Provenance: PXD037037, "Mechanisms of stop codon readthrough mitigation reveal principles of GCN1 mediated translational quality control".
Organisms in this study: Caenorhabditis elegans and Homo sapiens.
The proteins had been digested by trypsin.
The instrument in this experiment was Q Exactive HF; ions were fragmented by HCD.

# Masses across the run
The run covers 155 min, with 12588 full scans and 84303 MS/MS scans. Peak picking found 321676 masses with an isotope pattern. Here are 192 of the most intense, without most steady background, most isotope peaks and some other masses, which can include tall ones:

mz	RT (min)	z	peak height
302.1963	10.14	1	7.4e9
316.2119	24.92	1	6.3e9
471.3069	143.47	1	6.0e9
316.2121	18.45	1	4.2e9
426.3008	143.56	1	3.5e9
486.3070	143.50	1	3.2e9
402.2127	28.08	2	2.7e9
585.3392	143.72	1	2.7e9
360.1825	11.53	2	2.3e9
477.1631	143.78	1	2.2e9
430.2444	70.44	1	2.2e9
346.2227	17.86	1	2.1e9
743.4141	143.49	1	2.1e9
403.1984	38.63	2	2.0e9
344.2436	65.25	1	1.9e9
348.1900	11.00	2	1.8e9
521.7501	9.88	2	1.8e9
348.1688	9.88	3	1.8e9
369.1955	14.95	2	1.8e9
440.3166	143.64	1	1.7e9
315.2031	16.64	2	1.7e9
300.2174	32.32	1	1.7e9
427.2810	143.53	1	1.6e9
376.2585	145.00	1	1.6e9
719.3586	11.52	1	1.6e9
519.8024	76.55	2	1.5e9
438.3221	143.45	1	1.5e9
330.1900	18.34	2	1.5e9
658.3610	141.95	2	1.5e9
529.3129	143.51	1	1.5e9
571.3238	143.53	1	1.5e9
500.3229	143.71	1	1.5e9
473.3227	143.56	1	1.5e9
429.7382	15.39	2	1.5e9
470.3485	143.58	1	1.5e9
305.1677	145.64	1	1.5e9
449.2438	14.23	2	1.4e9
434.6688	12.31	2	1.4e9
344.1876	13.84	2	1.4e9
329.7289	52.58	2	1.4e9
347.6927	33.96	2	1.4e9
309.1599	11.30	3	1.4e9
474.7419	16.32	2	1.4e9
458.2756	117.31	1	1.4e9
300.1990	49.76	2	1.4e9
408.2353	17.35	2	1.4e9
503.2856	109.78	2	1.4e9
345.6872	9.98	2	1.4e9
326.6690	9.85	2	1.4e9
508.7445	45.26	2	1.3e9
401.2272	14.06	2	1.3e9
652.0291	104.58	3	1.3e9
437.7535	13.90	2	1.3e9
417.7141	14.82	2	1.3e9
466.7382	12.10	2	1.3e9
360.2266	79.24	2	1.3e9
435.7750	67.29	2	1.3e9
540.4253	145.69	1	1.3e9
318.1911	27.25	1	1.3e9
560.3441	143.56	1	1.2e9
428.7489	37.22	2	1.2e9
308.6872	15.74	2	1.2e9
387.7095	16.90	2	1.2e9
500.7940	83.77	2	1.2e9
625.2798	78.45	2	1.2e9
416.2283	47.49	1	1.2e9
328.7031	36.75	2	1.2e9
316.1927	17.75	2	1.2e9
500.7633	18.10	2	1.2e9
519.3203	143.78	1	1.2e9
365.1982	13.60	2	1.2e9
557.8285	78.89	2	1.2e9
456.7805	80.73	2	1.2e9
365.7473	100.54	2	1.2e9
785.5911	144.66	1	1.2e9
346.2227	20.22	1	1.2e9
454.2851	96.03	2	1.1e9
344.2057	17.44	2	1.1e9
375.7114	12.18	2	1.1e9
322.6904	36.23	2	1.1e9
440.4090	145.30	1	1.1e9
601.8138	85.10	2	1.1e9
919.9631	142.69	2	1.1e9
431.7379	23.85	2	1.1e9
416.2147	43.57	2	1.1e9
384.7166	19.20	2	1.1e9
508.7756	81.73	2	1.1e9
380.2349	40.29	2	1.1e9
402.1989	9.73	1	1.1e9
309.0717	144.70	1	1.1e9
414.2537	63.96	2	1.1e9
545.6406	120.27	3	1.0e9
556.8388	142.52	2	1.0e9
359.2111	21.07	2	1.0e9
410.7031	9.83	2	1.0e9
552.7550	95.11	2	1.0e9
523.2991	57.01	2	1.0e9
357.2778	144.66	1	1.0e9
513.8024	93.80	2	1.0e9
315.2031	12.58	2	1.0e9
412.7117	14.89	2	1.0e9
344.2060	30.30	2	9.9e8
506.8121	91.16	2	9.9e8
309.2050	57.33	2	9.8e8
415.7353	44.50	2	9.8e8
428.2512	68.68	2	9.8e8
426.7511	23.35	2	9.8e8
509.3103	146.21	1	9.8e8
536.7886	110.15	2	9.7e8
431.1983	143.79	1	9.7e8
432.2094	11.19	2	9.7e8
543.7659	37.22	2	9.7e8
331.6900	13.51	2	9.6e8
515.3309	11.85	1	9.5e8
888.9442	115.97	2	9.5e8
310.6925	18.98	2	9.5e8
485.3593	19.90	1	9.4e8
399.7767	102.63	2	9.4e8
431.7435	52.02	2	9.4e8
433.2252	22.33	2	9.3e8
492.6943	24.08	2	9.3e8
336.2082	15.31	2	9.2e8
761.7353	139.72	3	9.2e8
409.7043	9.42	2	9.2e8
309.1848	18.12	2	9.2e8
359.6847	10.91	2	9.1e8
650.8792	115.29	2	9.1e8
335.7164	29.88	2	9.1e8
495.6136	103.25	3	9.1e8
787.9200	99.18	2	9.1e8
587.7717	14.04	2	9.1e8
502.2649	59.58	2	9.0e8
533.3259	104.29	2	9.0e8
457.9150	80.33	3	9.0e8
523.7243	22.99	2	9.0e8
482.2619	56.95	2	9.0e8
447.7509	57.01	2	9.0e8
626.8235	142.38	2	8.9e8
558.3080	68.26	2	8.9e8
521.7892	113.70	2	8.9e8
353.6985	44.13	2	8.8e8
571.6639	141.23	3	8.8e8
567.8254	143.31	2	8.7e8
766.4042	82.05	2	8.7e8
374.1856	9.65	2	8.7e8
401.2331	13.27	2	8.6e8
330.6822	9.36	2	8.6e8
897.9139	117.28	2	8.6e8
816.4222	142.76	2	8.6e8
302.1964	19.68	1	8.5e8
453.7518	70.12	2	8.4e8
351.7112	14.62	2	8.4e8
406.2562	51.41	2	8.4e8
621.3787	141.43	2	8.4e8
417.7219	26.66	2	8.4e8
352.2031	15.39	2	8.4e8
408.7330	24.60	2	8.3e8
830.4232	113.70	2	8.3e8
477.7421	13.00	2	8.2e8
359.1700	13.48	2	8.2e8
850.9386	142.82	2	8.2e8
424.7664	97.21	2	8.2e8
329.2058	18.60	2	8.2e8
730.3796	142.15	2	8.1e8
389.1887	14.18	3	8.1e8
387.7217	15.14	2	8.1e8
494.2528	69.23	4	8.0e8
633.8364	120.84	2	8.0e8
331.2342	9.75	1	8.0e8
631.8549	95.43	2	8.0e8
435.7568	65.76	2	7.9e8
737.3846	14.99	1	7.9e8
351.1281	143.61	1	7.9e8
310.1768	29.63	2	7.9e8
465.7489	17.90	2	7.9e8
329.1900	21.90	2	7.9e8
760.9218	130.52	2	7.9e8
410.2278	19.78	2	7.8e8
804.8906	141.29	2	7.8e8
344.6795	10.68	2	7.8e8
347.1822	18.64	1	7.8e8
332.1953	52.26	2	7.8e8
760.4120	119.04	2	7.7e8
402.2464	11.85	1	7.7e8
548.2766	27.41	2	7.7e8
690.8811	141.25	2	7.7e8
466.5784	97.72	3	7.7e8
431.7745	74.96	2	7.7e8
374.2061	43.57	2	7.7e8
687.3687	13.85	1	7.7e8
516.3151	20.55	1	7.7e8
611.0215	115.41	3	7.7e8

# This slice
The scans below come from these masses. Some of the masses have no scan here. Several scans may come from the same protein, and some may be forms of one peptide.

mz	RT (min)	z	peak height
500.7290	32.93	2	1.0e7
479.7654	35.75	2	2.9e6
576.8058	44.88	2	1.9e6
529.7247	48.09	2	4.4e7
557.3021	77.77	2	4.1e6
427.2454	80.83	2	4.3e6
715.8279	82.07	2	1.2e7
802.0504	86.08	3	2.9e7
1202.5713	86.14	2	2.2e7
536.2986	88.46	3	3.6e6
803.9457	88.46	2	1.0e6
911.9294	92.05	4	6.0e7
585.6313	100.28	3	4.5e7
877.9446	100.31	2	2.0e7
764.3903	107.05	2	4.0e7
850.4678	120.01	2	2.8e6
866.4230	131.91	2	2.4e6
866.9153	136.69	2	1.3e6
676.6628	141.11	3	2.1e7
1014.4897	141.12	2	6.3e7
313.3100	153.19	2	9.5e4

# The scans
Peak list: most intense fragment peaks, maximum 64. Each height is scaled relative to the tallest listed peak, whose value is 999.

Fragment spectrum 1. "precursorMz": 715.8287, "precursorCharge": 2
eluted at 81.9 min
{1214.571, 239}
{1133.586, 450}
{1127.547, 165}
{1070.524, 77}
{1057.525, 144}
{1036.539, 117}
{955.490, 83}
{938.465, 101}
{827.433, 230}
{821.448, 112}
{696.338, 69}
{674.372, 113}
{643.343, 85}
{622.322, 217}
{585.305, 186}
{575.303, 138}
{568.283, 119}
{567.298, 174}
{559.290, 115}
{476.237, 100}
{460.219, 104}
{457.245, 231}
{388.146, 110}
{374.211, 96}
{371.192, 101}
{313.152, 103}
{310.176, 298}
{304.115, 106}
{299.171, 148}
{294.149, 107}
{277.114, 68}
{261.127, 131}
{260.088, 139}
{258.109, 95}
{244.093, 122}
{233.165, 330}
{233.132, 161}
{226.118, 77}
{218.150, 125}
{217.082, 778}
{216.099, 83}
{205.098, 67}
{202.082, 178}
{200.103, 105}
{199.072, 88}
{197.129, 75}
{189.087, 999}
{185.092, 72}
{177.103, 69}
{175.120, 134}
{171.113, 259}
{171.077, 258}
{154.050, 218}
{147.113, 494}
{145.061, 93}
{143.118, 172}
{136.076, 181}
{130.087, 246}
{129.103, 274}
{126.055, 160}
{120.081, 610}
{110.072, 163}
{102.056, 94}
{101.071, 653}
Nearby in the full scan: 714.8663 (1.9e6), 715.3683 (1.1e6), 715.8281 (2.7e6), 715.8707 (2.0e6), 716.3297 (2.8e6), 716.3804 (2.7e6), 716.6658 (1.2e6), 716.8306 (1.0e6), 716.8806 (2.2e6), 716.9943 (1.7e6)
Ions assigned: 101.071: immonium Q; 102.056: immonium E; 120.081: immonium F; 129.103: y1-H2O; 130.087: y1-NH3; 136.076: immonium Y; 145.061: int. SG; 147.113: y1; 189.087: a2; 199.072: b2-H2O; 216.099: int. DQ-CO; 217.082: b2; 244.093: int. DQ; 258.109: int. EQ; 260.088: int. SGD; 304.115: b3; 310.176: y2; 371.192: int. QLE; 388.146: int. SGDQ; 457.245: y3; 567.298: y4-H2O; 568.283: y4-NH3; 585.305: y4; 696.338: y5-H2O; 827.433: y6; 938.465: y7-NH3; 955.490: y7; 1070.524: y8; 1127.547: y9; 1214.571: y10
Best match: SESGDQLEQFYK
Estimated probability: 0.99
Protein: peptidylprolyl isomerase (fkb-3, O16309)

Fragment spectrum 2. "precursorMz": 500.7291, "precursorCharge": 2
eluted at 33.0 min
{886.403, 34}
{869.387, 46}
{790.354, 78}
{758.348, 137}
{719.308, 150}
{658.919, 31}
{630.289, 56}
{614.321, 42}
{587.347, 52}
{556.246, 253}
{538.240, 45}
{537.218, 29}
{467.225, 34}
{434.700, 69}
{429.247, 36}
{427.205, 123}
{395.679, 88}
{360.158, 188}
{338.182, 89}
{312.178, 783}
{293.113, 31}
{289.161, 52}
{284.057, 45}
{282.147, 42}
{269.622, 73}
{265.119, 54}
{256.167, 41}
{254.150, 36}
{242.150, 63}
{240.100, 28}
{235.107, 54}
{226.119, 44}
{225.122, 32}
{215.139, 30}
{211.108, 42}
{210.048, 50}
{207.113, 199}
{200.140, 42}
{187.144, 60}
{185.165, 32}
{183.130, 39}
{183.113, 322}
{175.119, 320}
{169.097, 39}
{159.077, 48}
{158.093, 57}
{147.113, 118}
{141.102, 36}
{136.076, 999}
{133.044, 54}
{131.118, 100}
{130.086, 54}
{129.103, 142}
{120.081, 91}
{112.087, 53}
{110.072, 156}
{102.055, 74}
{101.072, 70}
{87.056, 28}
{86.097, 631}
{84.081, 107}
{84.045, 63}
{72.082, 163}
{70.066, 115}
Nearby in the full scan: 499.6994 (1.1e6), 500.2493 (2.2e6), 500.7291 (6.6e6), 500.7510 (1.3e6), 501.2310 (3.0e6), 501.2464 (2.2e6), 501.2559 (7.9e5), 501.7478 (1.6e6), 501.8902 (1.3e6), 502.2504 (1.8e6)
Ions assigned: 72.082: immonium V; 84.045: a1; 101.072: immonium Q; 102.055: immonium E; 110.072: immonium H; 112.087: immonium R-NH3; 136.076: immonium Y; 158.093: y1-NH3; 175.119: y1; 183.113: a2; 207.113: int. AY-CO; 211.108: b2; 235.107: int. AY; 254.150: a3; 265.119: b3-NH3; 269.622: y4-H2O(2+); 282.147: b3; 293.113: int. YE; 312.178: y2; 360.158: y5(2+); 395.679: y6(2+); 427.205: y3; 538.240: y4-H2O; 556.246: y4; 719.308: y5; 790.354: y6
Best match: [Gln->pyro-Glu]-QVAYEDHR
Estimated probability: 0.99
Protein: Glutathione S-transferase P (gst-1, P10299)

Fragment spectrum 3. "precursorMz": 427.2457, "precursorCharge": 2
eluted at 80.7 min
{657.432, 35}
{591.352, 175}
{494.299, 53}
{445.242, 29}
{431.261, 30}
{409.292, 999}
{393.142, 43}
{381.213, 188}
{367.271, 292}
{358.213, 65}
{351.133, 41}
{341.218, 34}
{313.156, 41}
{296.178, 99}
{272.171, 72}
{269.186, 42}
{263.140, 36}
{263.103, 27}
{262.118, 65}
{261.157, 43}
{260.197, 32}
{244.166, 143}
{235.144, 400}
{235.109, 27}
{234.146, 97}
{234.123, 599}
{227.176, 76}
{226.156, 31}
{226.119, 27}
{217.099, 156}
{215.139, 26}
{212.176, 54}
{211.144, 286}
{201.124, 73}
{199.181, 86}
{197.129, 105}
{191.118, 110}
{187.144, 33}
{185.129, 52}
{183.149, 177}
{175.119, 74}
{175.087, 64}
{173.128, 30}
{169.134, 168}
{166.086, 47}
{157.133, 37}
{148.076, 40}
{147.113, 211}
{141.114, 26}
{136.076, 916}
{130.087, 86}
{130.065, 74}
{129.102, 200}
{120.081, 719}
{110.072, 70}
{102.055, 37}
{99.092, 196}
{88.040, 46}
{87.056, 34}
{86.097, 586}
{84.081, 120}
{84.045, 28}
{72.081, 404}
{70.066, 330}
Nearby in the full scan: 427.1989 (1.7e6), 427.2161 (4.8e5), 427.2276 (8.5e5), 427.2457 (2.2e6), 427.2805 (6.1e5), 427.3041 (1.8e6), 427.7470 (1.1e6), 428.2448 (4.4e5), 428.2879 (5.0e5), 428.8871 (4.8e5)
Ions assigned: 70.066: immonium P; 72.081: immonium V; 84.081: immonium K-NH3; 86.097: immonium L/I; 120.081: immonium F; 129.102: y1-H2O; 130.087: y1-NH3; 136.076: immonium Y; 147.113: y1; 183.149: int. PL-CO; 211.144: int. PL; 217.099: int. FS-H2O; 234.146: y2; 235.109: int. FS; 235.144: a2; 263.140: b2; 296.178: y5(2+); 358.213: int. PLF; 381.213: y3; 494.299: y4; 591.352: y5
Best match: VYPLFSK
Estimated probability: 0.65
Protein: CRAL-TRIO domain-containing protein (CELE_F20G2.3, Q93546), if the peptide is right

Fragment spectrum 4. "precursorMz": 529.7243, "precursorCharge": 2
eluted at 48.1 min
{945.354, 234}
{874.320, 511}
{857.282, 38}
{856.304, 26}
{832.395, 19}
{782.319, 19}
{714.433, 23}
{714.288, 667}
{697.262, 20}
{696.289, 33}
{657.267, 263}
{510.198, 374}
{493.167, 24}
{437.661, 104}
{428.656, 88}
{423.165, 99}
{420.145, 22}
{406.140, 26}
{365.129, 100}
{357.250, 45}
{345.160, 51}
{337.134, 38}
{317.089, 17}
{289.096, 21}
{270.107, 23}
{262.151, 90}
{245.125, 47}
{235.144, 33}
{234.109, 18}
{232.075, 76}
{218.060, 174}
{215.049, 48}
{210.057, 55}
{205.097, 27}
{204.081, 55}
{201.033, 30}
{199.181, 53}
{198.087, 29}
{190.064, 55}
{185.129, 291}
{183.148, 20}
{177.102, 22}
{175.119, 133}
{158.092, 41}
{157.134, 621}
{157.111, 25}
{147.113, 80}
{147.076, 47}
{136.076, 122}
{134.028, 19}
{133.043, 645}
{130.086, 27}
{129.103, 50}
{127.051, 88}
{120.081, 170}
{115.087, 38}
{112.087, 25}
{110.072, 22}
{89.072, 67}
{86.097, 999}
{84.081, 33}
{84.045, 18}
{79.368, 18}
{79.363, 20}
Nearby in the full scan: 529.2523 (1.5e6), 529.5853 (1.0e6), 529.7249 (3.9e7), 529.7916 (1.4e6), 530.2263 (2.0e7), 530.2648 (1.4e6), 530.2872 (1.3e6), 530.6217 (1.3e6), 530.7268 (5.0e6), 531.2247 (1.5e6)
Ions assigned: no ion series assigned
Best match: unassigned

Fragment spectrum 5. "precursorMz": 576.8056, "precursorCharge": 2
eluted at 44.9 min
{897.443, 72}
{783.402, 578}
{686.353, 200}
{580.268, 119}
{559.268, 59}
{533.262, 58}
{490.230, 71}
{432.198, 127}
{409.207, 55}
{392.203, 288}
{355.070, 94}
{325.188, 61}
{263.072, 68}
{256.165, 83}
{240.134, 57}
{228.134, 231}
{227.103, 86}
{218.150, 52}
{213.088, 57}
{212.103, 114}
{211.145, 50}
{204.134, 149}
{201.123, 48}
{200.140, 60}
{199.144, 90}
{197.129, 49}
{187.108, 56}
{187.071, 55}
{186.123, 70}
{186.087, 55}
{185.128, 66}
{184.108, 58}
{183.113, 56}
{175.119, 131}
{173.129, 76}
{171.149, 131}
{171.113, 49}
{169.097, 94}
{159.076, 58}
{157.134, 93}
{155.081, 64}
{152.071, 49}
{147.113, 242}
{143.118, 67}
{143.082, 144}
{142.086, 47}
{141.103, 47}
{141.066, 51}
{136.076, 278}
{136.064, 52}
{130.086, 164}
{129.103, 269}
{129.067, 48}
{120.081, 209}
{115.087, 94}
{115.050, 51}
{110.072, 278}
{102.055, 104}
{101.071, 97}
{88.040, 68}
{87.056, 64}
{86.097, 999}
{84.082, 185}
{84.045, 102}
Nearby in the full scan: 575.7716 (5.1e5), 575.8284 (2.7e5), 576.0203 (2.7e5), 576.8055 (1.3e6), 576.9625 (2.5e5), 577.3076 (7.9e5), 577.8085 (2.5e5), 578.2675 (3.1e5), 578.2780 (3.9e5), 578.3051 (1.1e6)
Ions assigned: 84.082: immonium K-NH3; 86.097: immonium L/I; 87.056: immonium N; 115.087: a2; 129.103: y1-H2O; 130.086: y1-NH3; 143.082: b2; 147.113: y1; 157.134: int. AI-CO; 184.108: int. NP-CO; 185.128: int. AI; 186.123: y2-H2O; 187.108: y2-NH3; 197.129: int. PV; 200.140: int. IN-CO; 204.134: y2; 212.103: int. NP; 228.134: int. IN; 256.165: b3; 325.188: int. INP; 392.203: y8(2+); 490.230: y5; 686.353: y7; 783.402: y8; 897.443: y9
Best match: AAINPPVNGN[Deamidated]GK
Estimated probability: 0.80
Next best: AAINPPVN[Deamidated]GNGK, probability 0.15
Protein: Glutathione S-transferase P (gst-1, P10299)

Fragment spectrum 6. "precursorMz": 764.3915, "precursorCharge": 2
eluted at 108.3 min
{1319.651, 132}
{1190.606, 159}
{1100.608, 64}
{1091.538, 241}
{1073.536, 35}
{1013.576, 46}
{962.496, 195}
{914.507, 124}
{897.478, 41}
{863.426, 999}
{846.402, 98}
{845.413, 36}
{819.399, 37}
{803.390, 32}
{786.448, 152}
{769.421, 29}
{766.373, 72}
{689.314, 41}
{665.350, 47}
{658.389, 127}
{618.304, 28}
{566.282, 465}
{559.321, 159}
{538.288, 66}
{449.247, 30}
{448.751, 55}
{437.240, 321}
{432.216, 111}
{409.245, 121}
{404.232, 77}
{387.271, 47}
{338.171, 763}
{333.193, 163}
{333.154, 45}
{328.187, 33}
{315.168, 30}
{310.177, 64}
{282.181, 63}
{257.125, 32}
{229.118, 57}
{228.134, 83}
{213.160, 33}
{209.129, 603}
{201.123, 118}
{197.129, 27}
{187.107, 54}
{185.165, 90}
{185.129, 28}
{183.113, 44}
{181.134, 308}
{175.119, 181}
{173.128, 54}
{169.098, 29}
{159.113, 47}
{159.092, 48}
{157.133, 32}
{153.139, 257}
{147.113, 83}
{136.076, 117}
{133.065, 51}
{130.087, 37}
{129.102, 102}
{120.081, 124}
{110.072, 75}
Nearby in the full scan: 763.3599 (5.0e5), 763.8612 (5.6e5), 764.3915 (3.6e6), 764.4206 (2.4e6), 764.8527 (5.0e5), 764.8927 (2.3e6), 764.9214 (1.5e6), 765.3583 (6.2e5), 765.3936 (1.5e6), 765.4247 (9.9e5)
Ions assigned: no ion series assigned
Best match: unknown

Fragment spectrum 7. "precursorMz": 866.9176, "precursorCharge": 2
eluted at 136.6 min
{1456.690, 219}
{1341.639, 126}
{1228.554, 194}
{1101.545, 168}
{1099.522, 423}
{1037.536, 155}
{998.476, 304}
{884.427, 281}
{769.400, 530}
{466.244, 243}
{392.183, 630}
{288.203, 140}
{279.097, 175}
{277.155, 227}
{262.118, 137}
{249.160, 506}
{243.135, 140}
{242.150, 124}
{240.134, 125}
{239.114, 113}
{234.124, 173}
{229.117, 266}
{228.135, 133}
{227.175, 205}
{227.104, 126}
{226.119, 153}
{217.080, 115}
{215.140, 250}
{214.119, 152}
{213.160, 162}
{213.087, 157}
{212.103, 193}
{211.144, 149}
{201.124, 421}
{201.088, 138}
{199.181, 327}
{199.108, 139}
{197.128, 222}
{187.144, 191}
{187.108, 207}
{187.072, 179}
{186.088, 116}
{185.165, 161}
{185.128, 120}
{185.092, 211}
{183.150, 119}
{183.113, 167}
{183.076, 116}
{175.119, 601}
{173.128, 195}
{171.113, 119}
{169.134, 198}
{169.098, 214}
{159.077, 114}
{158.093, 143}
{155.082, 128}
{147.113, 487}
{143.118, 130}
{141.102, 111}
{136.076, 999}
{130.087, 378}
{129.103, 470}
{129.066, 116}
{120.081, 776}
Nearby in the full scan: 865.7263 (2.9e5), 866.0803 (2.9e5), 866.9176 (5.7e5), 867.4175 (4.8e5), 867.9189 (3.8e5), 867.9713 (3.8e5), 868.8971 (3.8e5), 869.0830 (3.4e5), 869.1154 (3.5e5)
Ions assigned: 120.081: immonium F; 136.076: immonium Y; 158.093: y1-NH3; 175.119: y1; 201.124: int. DL-CO; 215.140: int. LE-CO; 229.117: int. DL; 243.135: int. LE; 249.160: a2; 277.155: b2; 279.097: int. YD; 392.183: b3; 466.244: y4; 769.400: y7; 884.427: y8; 998.476: y9; 1099.522: y10; 1228.554: y11; 1341.639: y12; 1456.690: y13
Best match: LYDLETNN[Deamidated]GFVGSFR
Estimated probability: 0.99
Protein: Ras-related protein Rab (glo-1, G5EBF0)

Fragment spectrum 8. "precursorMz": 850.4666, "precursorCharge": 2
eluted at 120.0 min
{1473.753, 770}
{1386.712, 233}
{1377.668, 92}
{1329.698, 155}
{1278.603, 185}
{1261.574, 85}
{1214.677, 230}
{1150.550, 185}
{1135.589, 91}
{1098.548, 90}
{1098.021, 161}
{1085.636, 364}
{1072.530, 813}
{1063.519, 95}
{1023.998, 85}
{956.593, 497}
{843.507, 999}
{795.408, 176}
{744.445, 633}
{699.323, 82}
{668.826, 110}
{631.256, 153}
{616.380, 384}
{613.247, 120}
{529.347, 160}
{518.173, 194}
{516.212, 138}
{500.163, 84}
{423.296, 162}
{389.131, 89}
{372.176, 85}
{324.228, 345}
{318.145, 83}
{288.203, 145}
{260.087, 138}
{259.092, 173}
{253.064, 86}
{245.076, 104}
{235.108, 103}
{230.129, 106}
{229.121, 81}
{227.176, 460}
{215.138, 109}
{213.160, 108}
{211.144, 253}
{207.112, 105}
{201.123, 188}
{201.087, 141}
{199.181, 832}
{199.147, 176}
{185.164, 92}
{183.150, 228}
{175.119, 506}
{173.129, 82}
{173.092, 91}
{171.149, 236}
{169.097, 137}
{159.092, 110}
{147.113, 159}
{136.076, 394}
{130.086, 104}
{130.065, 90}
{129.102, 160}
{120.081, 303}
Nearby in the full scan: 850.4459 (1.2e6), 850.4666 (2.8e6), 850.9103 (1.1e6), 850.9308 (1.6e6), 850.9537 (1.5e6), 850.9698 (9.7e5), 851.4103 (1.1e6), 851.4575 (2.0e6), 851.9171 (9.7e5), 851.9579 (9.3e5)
Ions assigned: 173.129: int. LS-CO; 175.119: y1; 185.164: int. IV-CO; 199.181: a2; 201.123: int. LS; 213.160: int. IV; 227.176: b2; 245.076: int. DE; 259.092: int. EE; 260.087: int. SGD; 288.203: y2; 372.176: int. EEI; 389.131: int. SGDE; 529.347: y5; 616.380: y6; 744.445: y7; 843.507: y8; 956.593: y9; 1085.636: y10; 1214.677: y11; 1329.698: y12; 1386.712: y13; 1473.753: y14
Best match: LLSGDEEIVQSGAIIR
Estimated probability: 0.99
Protein: Glutathione S-transferase P (gst-1, P10299)

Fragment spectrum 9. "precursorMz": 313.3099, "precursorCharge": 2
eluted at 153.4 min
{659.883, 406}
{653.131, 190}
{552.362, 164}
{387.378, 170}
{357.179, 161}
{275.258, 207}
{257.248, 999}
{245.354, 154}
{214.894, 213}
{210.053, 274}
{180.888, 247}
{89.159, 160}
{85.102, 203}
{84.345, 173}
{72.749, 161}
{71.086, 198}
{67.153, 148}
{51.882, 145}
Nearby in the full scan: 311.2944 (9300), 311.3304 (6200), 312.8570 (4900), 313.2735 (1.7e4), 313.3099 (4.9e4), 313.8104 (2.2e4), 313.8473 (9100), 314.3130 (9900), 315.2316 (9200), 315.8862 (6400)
Ions assigned: no ion series assigned
Best match: no confident match

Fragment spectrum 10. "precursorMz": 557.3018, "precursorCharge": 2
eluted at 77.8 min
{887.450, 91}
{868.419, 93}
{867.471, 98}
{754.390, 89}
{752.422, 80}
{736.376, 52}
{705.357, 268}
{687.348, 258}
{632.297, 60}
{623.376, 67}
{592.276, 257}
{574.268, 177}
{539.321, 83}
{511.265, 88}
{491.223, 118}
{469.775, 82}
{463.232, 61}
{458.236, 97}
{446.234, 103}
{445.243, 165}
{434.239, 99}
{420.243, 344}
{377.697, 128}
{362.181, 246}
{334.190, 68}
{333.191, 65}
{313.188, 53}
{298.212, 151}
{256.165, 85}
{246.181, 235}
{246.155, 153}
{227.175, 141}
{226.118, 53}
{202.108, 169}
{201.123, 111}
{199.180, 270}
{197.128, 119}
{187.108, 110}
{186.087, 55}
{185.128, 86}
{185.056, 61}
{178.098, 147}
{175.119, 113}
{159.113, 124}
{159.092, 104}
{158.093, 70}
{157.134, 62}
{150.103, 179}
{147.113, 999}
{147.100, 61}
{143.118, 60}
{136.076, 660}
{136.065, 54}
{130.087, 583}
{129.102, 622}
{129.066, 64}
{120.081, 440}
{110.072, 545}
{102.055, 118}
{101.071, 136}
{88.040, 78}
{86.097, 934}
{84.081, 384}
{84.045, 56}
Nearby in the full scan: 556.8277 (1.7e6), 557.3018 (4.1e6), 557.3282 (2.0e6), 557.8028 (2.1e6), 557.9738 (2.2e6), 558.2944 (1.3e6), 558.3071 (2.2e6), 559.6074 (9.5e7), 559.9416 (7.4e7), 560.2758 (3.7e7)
Ions assigned: no ion series assigned
Best match: no peptide assigned

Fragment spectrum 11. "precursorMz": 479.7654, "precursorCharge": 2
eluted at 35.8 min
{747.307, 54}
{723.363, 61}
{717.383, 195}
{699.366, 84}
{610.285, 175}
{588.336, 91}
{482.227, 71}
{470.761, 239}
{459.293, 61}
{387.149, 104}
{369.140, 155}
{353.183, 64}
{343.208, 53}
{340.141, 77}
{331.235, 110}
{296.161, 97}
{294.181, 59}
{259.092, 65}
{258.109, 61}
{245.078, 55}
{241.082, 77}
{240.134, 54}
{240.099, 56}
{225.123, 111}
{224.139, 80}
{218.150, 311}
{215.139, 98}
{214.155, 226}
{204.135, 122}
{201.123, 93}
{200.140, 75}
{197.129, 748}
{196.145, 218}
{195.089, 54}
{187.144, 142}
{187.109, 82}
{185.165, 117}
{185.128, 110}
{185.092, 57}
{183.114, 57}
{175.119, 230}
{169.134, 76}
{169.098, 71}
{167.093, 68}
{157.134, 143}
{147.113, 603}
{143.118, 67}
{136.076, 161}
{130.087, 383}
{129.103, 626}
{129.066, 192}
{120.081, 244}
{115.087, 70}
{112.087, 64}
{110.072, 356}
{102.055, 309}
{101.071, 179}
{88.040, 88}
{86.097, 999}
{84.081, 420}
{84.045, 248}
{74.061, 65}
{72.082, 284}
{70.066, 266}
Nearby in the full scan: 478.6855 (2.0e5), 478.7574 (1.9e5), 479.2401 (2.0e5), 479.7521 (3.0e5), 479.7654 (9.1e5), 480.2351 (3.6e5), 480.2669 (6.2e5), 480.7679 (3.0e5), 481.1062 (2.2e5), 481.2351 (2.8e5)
Ions assigned: 84.045: immonium E-H2O; 84.081: immonium K-NH3; 86.097: immonium L/I; 101.071: a1; 102.055: immonium E; 129.103: y1-H2O; 130.087: y1-NH3; 147.113: y1; 200.140: y2-H2O; 201.123: y2-NH3; 214.155: a2; 218.150: y2; 224.139: b2-H2O; 225.123: b2-NH3; 331.235: y3; 353.183: b3-H2O; 369.140: int. EEQ-H2O; 387.149: int. EEQ; 459.293: y4; 470.761: prec-H2O(2+); 482.227: b4-H2O; 588.336: y5; 610.285: b5-H2O; 699.366: y6-H2O; 717.383: y6; 723.363: b6-H2O
Best match: QIEEQLAK
Estimated probability: 0.99
Protein: Guanine nucleotide-binding protein G(s) subunit alpha (gsa-1, Q7KPV0)

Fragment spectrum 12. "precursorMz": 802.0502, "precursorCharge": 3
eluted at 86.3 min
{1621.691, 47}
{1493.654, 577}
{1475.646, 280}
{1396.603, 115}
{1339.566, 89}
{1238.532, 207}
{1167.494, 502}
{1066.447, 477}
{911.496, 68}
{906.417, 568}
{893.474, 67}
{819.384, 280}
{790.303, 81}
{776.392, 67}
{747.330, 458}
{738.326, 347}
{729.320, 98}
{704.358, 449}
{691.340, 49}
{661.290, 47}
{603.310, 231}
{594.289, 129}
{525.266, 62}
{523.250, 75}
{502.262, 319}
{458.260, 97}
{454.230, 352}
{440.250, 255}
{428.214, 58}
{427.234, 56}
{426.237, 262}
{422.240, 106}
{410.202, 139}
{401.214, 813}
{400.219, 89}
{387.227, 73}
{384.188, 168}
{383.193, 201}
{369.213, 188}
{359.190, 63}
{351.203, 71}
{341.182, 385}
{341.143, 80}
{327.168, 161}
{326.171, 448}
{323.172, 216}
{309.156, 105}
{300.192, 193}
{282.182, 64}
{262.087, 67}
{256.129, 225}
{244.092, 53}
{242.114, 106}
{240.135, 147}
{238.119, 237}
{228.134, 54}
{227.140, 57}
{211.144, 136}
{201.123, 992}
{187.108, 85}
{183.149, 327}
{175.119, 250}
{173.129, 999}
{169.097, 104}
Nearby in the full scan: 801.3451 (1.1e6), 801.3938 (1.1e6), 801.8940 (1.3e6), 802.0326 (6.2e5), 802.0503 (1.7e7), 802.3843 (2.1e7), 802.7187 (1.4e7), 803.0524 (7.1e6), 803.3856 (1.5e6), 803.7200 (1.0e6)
Ions assigned: 169.097: int. AP; 173.129: a2; 175.119: y1; 183.149: int. PI-CO; 187.108: int. VS; 201.123: b2; 211.144: int. PI; 238.119: int. SAP-H2O; 244.092: int. DGA; 256.129: int. SAP; 262.087: int. TC[Carbamidomethyl]; 282.182: b3-H2O; 300.192: b3; 326.171: int. PID; 327.168: int. APGT; 341.143: int. DGAP; 369.213: b4-H2O; 383.193: int. PIDG; 384.188: y3-NH3; 387.227: b4; 401.214: y3; 428.214: int. PGTAT; 440.250: b5-H2O; 454.230: int. PIDGA; 458.260: b5; 502.262: y4; 603.310: y5; 661.290: y12-H2O(2+); 704.358: y6; 738.326: y14-H2O(2+); 747.330: y14(2+); 819.384: y7; 893.474: b10-H2O; 906.417: y8; 1066.447: y9; 1167.494: y10; 1238.532: y11; 1396.603: y13; 1475.646: y14-H2O; 1493.654: y14
Best match: TVVSAPIDGAPGTATC[Carbamidomethyl]SDTTTPER
Estimated probability: 0.99
Protein: Secreted protein (CELE_ZC373.2, Q23258)

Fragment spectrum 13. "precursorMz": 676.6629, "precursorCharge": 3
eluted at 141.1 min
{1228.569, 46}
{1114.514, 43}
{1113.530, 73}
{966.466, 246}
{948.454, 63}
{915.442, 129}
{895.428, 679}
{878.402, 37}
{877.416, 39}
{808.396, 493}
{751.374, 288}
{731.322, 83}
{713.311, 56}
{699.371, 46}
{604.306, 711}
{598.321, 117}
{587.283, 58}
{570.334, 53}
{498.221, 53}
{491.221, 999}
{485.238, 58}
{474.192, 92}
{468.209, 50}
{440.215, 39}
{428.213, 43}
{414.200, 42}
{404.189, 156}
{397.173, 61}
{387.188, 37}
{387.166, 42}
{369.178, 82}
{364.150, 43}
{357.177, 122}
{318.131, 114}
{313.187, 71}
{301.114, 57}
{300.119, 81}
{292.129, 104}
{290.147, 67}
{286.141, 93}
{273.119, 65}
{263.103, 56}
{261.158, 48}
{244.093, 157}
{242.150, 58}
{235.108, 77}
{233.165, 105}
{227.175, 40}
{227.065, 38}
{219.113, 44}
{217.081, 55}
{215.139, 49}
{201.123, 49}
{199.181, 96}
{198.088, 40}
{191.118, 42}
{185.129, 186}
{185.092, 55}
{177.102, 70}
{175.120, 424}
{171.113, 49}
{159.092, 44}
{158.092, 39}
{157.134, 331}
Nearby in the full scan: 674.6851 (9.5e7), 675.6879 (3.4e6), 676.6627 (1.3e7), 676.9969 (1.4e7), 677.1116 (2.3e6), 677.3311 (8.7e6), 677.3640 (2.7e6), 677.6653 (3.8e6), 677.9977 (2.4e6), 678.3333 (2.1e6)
Ions assigned: 157.134: a2; 158.092: y1-NH3; 171.113: int. GL; 175.120: y1; 185.129: b2; 191.118: int. FA-CO; 201.123: int. IS; 215.139: int. LT; 217.081: int. TD; 219.113: int. FA; 233.165: int. FI-CO; 235.108: int. DF-CO; 242.150: int. LQ; 244.093: int. QD; 261.158: int. FI; 263.103: int. DF; 273.119: y2-NH3; 286.141: int. DGL; 290.147: y2; 292.129: int. SGF; 300.119: int. TTD-H2O; 301.114: int. QDG; 313.187: b3; 318.131: int. TTD; 357.177: int. LQD; 364.150: int. TDF; 387.166: y3-NH3; 387.188: int. DGLT; 404.189: y3; 414.200: int. LQDG; 428.213: b4; 468.209: b5-NH3; 474.192: y4-NH3; 485.238: b5; 491.221: y4; 587.283: y5-NH3; 598.321: b6; 604.306: y5; 699.371: b7; 751.374: y6; 808.396: y7; 877.416: y8-H2O; 878.402: y8-NH3; 895.428: y8; 915.442: b9; 948.454: y9-H2O; 966.466: y9; 1113.530: y10; 1228.569: y11
Best match: ALQDGLTTDFASGFISNDR
Estimated probability: 0.99
Protein: Secreted protein (CELE_ZC373.2, Q23258)

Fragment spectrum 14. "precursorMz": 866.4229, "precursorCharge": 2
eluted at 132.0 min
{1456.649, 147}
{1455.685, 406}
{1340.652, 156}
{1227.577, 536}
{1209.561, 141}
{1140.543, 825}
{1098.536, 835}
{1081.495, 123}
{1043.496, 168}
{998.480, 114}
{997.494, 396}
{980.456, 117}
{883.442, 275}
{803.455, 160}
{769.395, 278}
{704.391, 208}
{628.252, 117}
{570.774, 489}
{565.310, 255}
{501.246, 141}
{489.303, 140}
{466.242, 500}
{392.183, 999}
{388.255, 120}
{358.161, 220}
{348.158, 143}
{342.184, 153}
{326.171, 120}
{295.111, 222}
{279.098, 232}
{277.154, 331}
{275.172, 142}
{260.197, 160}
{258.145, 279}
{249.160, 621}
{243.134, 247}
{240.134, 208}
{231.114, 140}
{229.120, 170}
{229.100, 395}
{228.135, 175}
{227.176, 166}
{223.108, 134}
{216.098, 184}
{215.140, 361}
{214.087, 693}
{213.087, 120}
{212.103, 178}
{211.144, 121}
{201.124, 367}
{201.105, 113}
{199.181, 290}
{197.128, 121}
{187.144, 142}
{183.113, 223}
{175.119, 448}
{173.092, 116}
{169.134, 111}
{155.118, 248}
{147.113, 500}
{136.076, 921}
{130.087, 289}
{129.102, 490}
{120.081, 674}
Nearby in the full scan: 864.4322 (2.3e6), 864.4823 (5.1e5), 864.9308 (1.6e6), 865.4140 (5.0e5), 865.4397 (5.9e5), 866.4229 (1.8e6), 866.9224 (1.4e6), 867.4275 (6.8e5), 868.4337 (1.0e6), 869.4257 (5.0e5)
Relative to scan 7, this peptide measures about 0.99 Da lighter. Recurring here: that scan's b2, b3, y1, y4 and y7. Moved by the same mass: that scan's y8 to 883.442, y9 to 997.494, y10 to 1098.536, y11 to 1227.577, y12 to 1340.652.
Ions assigned: 120.081: immonium F; 136.076: immonium Y; 175.119: y1; 201.124: int. DL-CO; 215.140: int. LE-CO; 216.098: int. TN; 229.120: int. DL; 243.134: int. LE; 249.160: a2; 277.154: b2; 279.098: int. YD; 358.161: int. DLE; 392.183: b3; 466.242: y4; 565.310: y5; 769.395: y7; 883.442: y8; 980.456: y9-NH3; 997.494: y9; 1098.536: y10; 1209.561: y11-H2O; 1227.577: y11; 1340.652: y12; 1455.685: y13
Best match: LYDLETNNGFVGSFR
Estimated probability: 0.99
Protein: Ras-related protein Rab (glo-1, G5EBF0)

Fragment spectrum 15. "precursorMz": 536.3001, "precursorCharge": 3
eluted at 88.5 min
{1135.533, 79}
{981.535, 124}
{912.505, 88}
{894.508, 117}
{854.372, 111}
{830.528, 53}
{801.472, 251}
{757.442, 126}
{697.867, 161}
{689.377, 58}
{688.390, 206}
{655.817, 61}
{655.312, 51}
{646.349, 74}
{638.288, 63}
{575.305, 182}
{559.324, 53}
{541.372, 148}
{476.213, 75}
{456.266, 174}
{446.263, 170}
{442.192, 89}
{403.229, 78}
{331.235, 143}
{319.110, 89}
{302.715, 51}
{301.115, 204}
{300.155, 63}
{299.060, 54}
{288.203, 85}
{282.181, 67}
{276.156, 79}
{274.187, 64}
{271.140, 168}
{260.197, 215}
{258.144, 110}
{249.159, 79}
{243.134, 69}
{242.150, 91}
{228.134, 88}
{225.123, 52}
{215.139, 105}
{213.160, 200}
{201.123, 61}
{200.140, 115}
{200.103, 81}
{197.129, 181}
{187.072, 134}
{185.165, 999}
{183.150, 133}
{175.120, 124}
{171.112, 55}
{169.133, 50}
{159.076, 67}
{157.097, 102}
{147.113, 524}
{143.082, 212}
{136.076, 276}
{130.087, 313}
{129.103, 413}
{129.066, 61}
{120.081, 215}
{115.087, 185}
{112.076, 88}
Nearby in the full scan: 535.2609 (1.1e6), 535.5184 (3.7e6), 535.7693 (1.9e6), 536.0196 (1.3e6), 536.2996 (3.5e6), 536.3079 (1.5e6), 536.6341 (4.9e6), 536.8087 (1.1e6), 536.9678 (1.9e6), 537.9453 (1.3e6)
Ions assigned: 129.103: y1-H2O; 130.087: y1-NH3; 147.113: y1; 185.165: a2; 213.160: b2; 260.197: y2; 282.181: int. PIA; 301.115: int. GEN; 331.235: y3; 541.372: y5; 697.867: y13(2+); 757.442: y7; 894.508: y8; 981.535: y9
Best match: LVGENLSHSEPIALK
Estimated probability: 0.99
Protein: Neprilysin (nep-26, G5ED52)

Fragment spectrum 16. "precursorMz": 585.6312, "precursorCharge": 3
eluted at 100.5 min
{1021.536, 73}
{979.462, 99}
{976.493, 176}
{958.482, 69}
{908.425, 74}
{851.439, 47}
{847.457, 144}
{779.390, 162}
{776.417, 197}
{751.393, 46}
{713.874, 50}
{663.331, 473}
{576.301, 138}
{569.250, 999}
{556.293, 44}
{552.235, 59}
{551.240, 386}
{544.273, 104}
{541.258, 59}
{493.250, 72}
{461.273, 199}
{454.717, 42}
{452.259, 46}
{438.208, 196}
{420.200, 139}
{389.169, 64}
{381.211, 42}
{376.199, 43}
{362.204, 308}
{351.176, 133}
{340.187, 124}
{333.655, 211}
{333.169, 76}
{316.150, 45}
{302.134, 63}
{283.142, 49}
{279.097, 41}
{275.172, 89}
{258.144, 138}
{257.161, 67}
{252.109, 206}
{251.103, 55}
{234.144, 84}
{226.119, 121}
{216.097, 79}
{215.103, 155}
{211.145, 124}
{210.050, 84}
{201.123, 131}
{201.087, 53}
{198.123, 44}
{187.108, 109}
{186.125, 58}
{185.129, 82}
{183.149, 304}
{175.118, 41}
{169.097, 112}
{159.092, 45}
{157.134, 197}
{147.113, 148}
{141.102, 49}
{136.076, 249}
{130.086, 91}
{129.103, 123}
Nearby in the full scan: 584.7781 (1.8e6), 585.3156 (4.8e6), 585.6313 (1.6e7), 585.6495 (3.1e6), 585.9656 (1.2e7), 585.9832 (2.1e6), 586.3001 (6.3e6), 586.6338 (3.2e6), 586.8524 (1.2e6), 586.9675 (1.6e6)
Ions assigned: 129.103: y1-H2O; 130.086: y1-NH3; 147.113: y1; 157.134: int. AI-CO; 169.097: int. VS-H2O; 183.149: int. PI-CO; 185.129: int. AI; 187.108: int. VS; 201.087: int. EA; 201.123: int. IS; 211.145: int. PI; 215.103: int. DV; 216.097: int. SQ; 252.109: b2; 257.161: y2-H2O; 258.144: y2-NH3; 275.172: y2; 302.134: int. SDV; 316.150: int. ISD; 333.169: b3-H2O; 333.655: b6(2+); 340.187: int. PIE; 351.176: b3; 362.204: y3; 389.169: int. SDVS; 420.200: b4-H2O; 438.208: b4; 454.717: b8(2+); 461.273: y4; 541.258: a5; 551.240: b5-H2O; 569.250: b5; 576.301: y5; 663.331: y6; 751.393: a7; 776.417: y7; 779.390: b7; 847.457: y8; 908.425: b8; 958.482: y9-H2O; 976.493: y9; 979.462: b9
Best match: HNVSMPIEAISDVSQK
Estimated probability: 0.99
Protein: Protein containing ALS2cr12 (ALS2CR12) signature (B0507.8, Q22882)

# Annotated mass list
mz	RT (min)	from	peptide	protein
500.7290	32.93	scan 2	[Gln->pyro-Glu]-QVAYEDHR	gst-1
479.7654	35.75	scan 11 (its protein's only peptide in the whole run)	QIEEQLAK	gsa-1 (rests on one peptide)
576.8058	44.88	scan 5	AAINPPVNGN[Deamidated]GK (site uncertain)	gst-1
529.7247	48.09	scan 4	unassigned	-
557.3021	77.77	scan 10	unassigned	-
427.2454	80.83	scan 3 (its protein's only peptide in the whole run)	VYPLFSK (uncertain)	CRAL-TRIO domain-containing protein (Q93546), if the peptide is right (rests on one peptide)
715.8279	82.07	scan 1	SESGDQLEQFYK	fkb-3
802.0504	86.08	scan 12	TVVSAPIDGAPGTATC[Carbamidomethyl]SDTTTPER	Secreted protein (Q23258)
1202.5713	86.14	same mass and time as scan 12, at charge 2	TVVSAPIDGAPGTATC[Carbamidomethyl]SDTTTPER	Secreted protein (Q23258)
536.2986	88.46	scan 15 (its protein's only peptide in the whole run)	LVGENLSHSEPIALK	nep-26 (rests on one peptide)
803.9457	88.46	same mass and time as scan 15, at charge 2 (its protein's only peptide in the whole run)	LVGENLSHSEPIALK	nep-26 (rests on one peptide)
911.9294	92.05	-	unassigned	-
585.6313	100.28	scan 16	HNVSMPIEAISDVSQK	Protein containing ALS2cr12 (ALS2CR12) signature (Q22882)
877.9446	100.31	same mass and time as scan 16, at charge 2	HNVSMPIEAISDVSQK	Protein containing ALS2cr12 (ALS2CR12) signature (Q22882)
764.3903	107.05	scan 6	unassigned	-
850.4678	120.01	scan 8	LLSGDEEIVQSGAIIR	gst-1
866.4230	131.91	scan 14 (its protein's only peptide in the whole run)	LYDLETNNGFVGSFR	glo-1 (rests on one peptide)
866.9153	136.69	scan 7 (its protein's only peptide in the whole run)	LYDLETNN[Deamidated]GFVGSFR	glo-1 (rests on one peptide)
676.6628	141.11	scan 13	ALQDGLTTDFASGFISNDR	Secreted protein (Q23258)
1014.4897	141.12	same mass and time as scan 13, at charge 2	ALQDGLTTDFASGFISNDR	Secreted protein (Q23258)
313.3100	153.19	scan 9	unassigned	-

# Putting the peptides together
- Scans 2, 5 and 8: 3 peptides of Glutathione S-transferase P (gst-1, P10299). These scans cover residues 25-32, 53-68 and 196-207 of its 208 residues.
- Scans 12 and 13: 2 peptides of Secreted protein (CELE_ZC373.2, Q23258). These scans cover residues 29-52 and 61-79 of its 104 residues.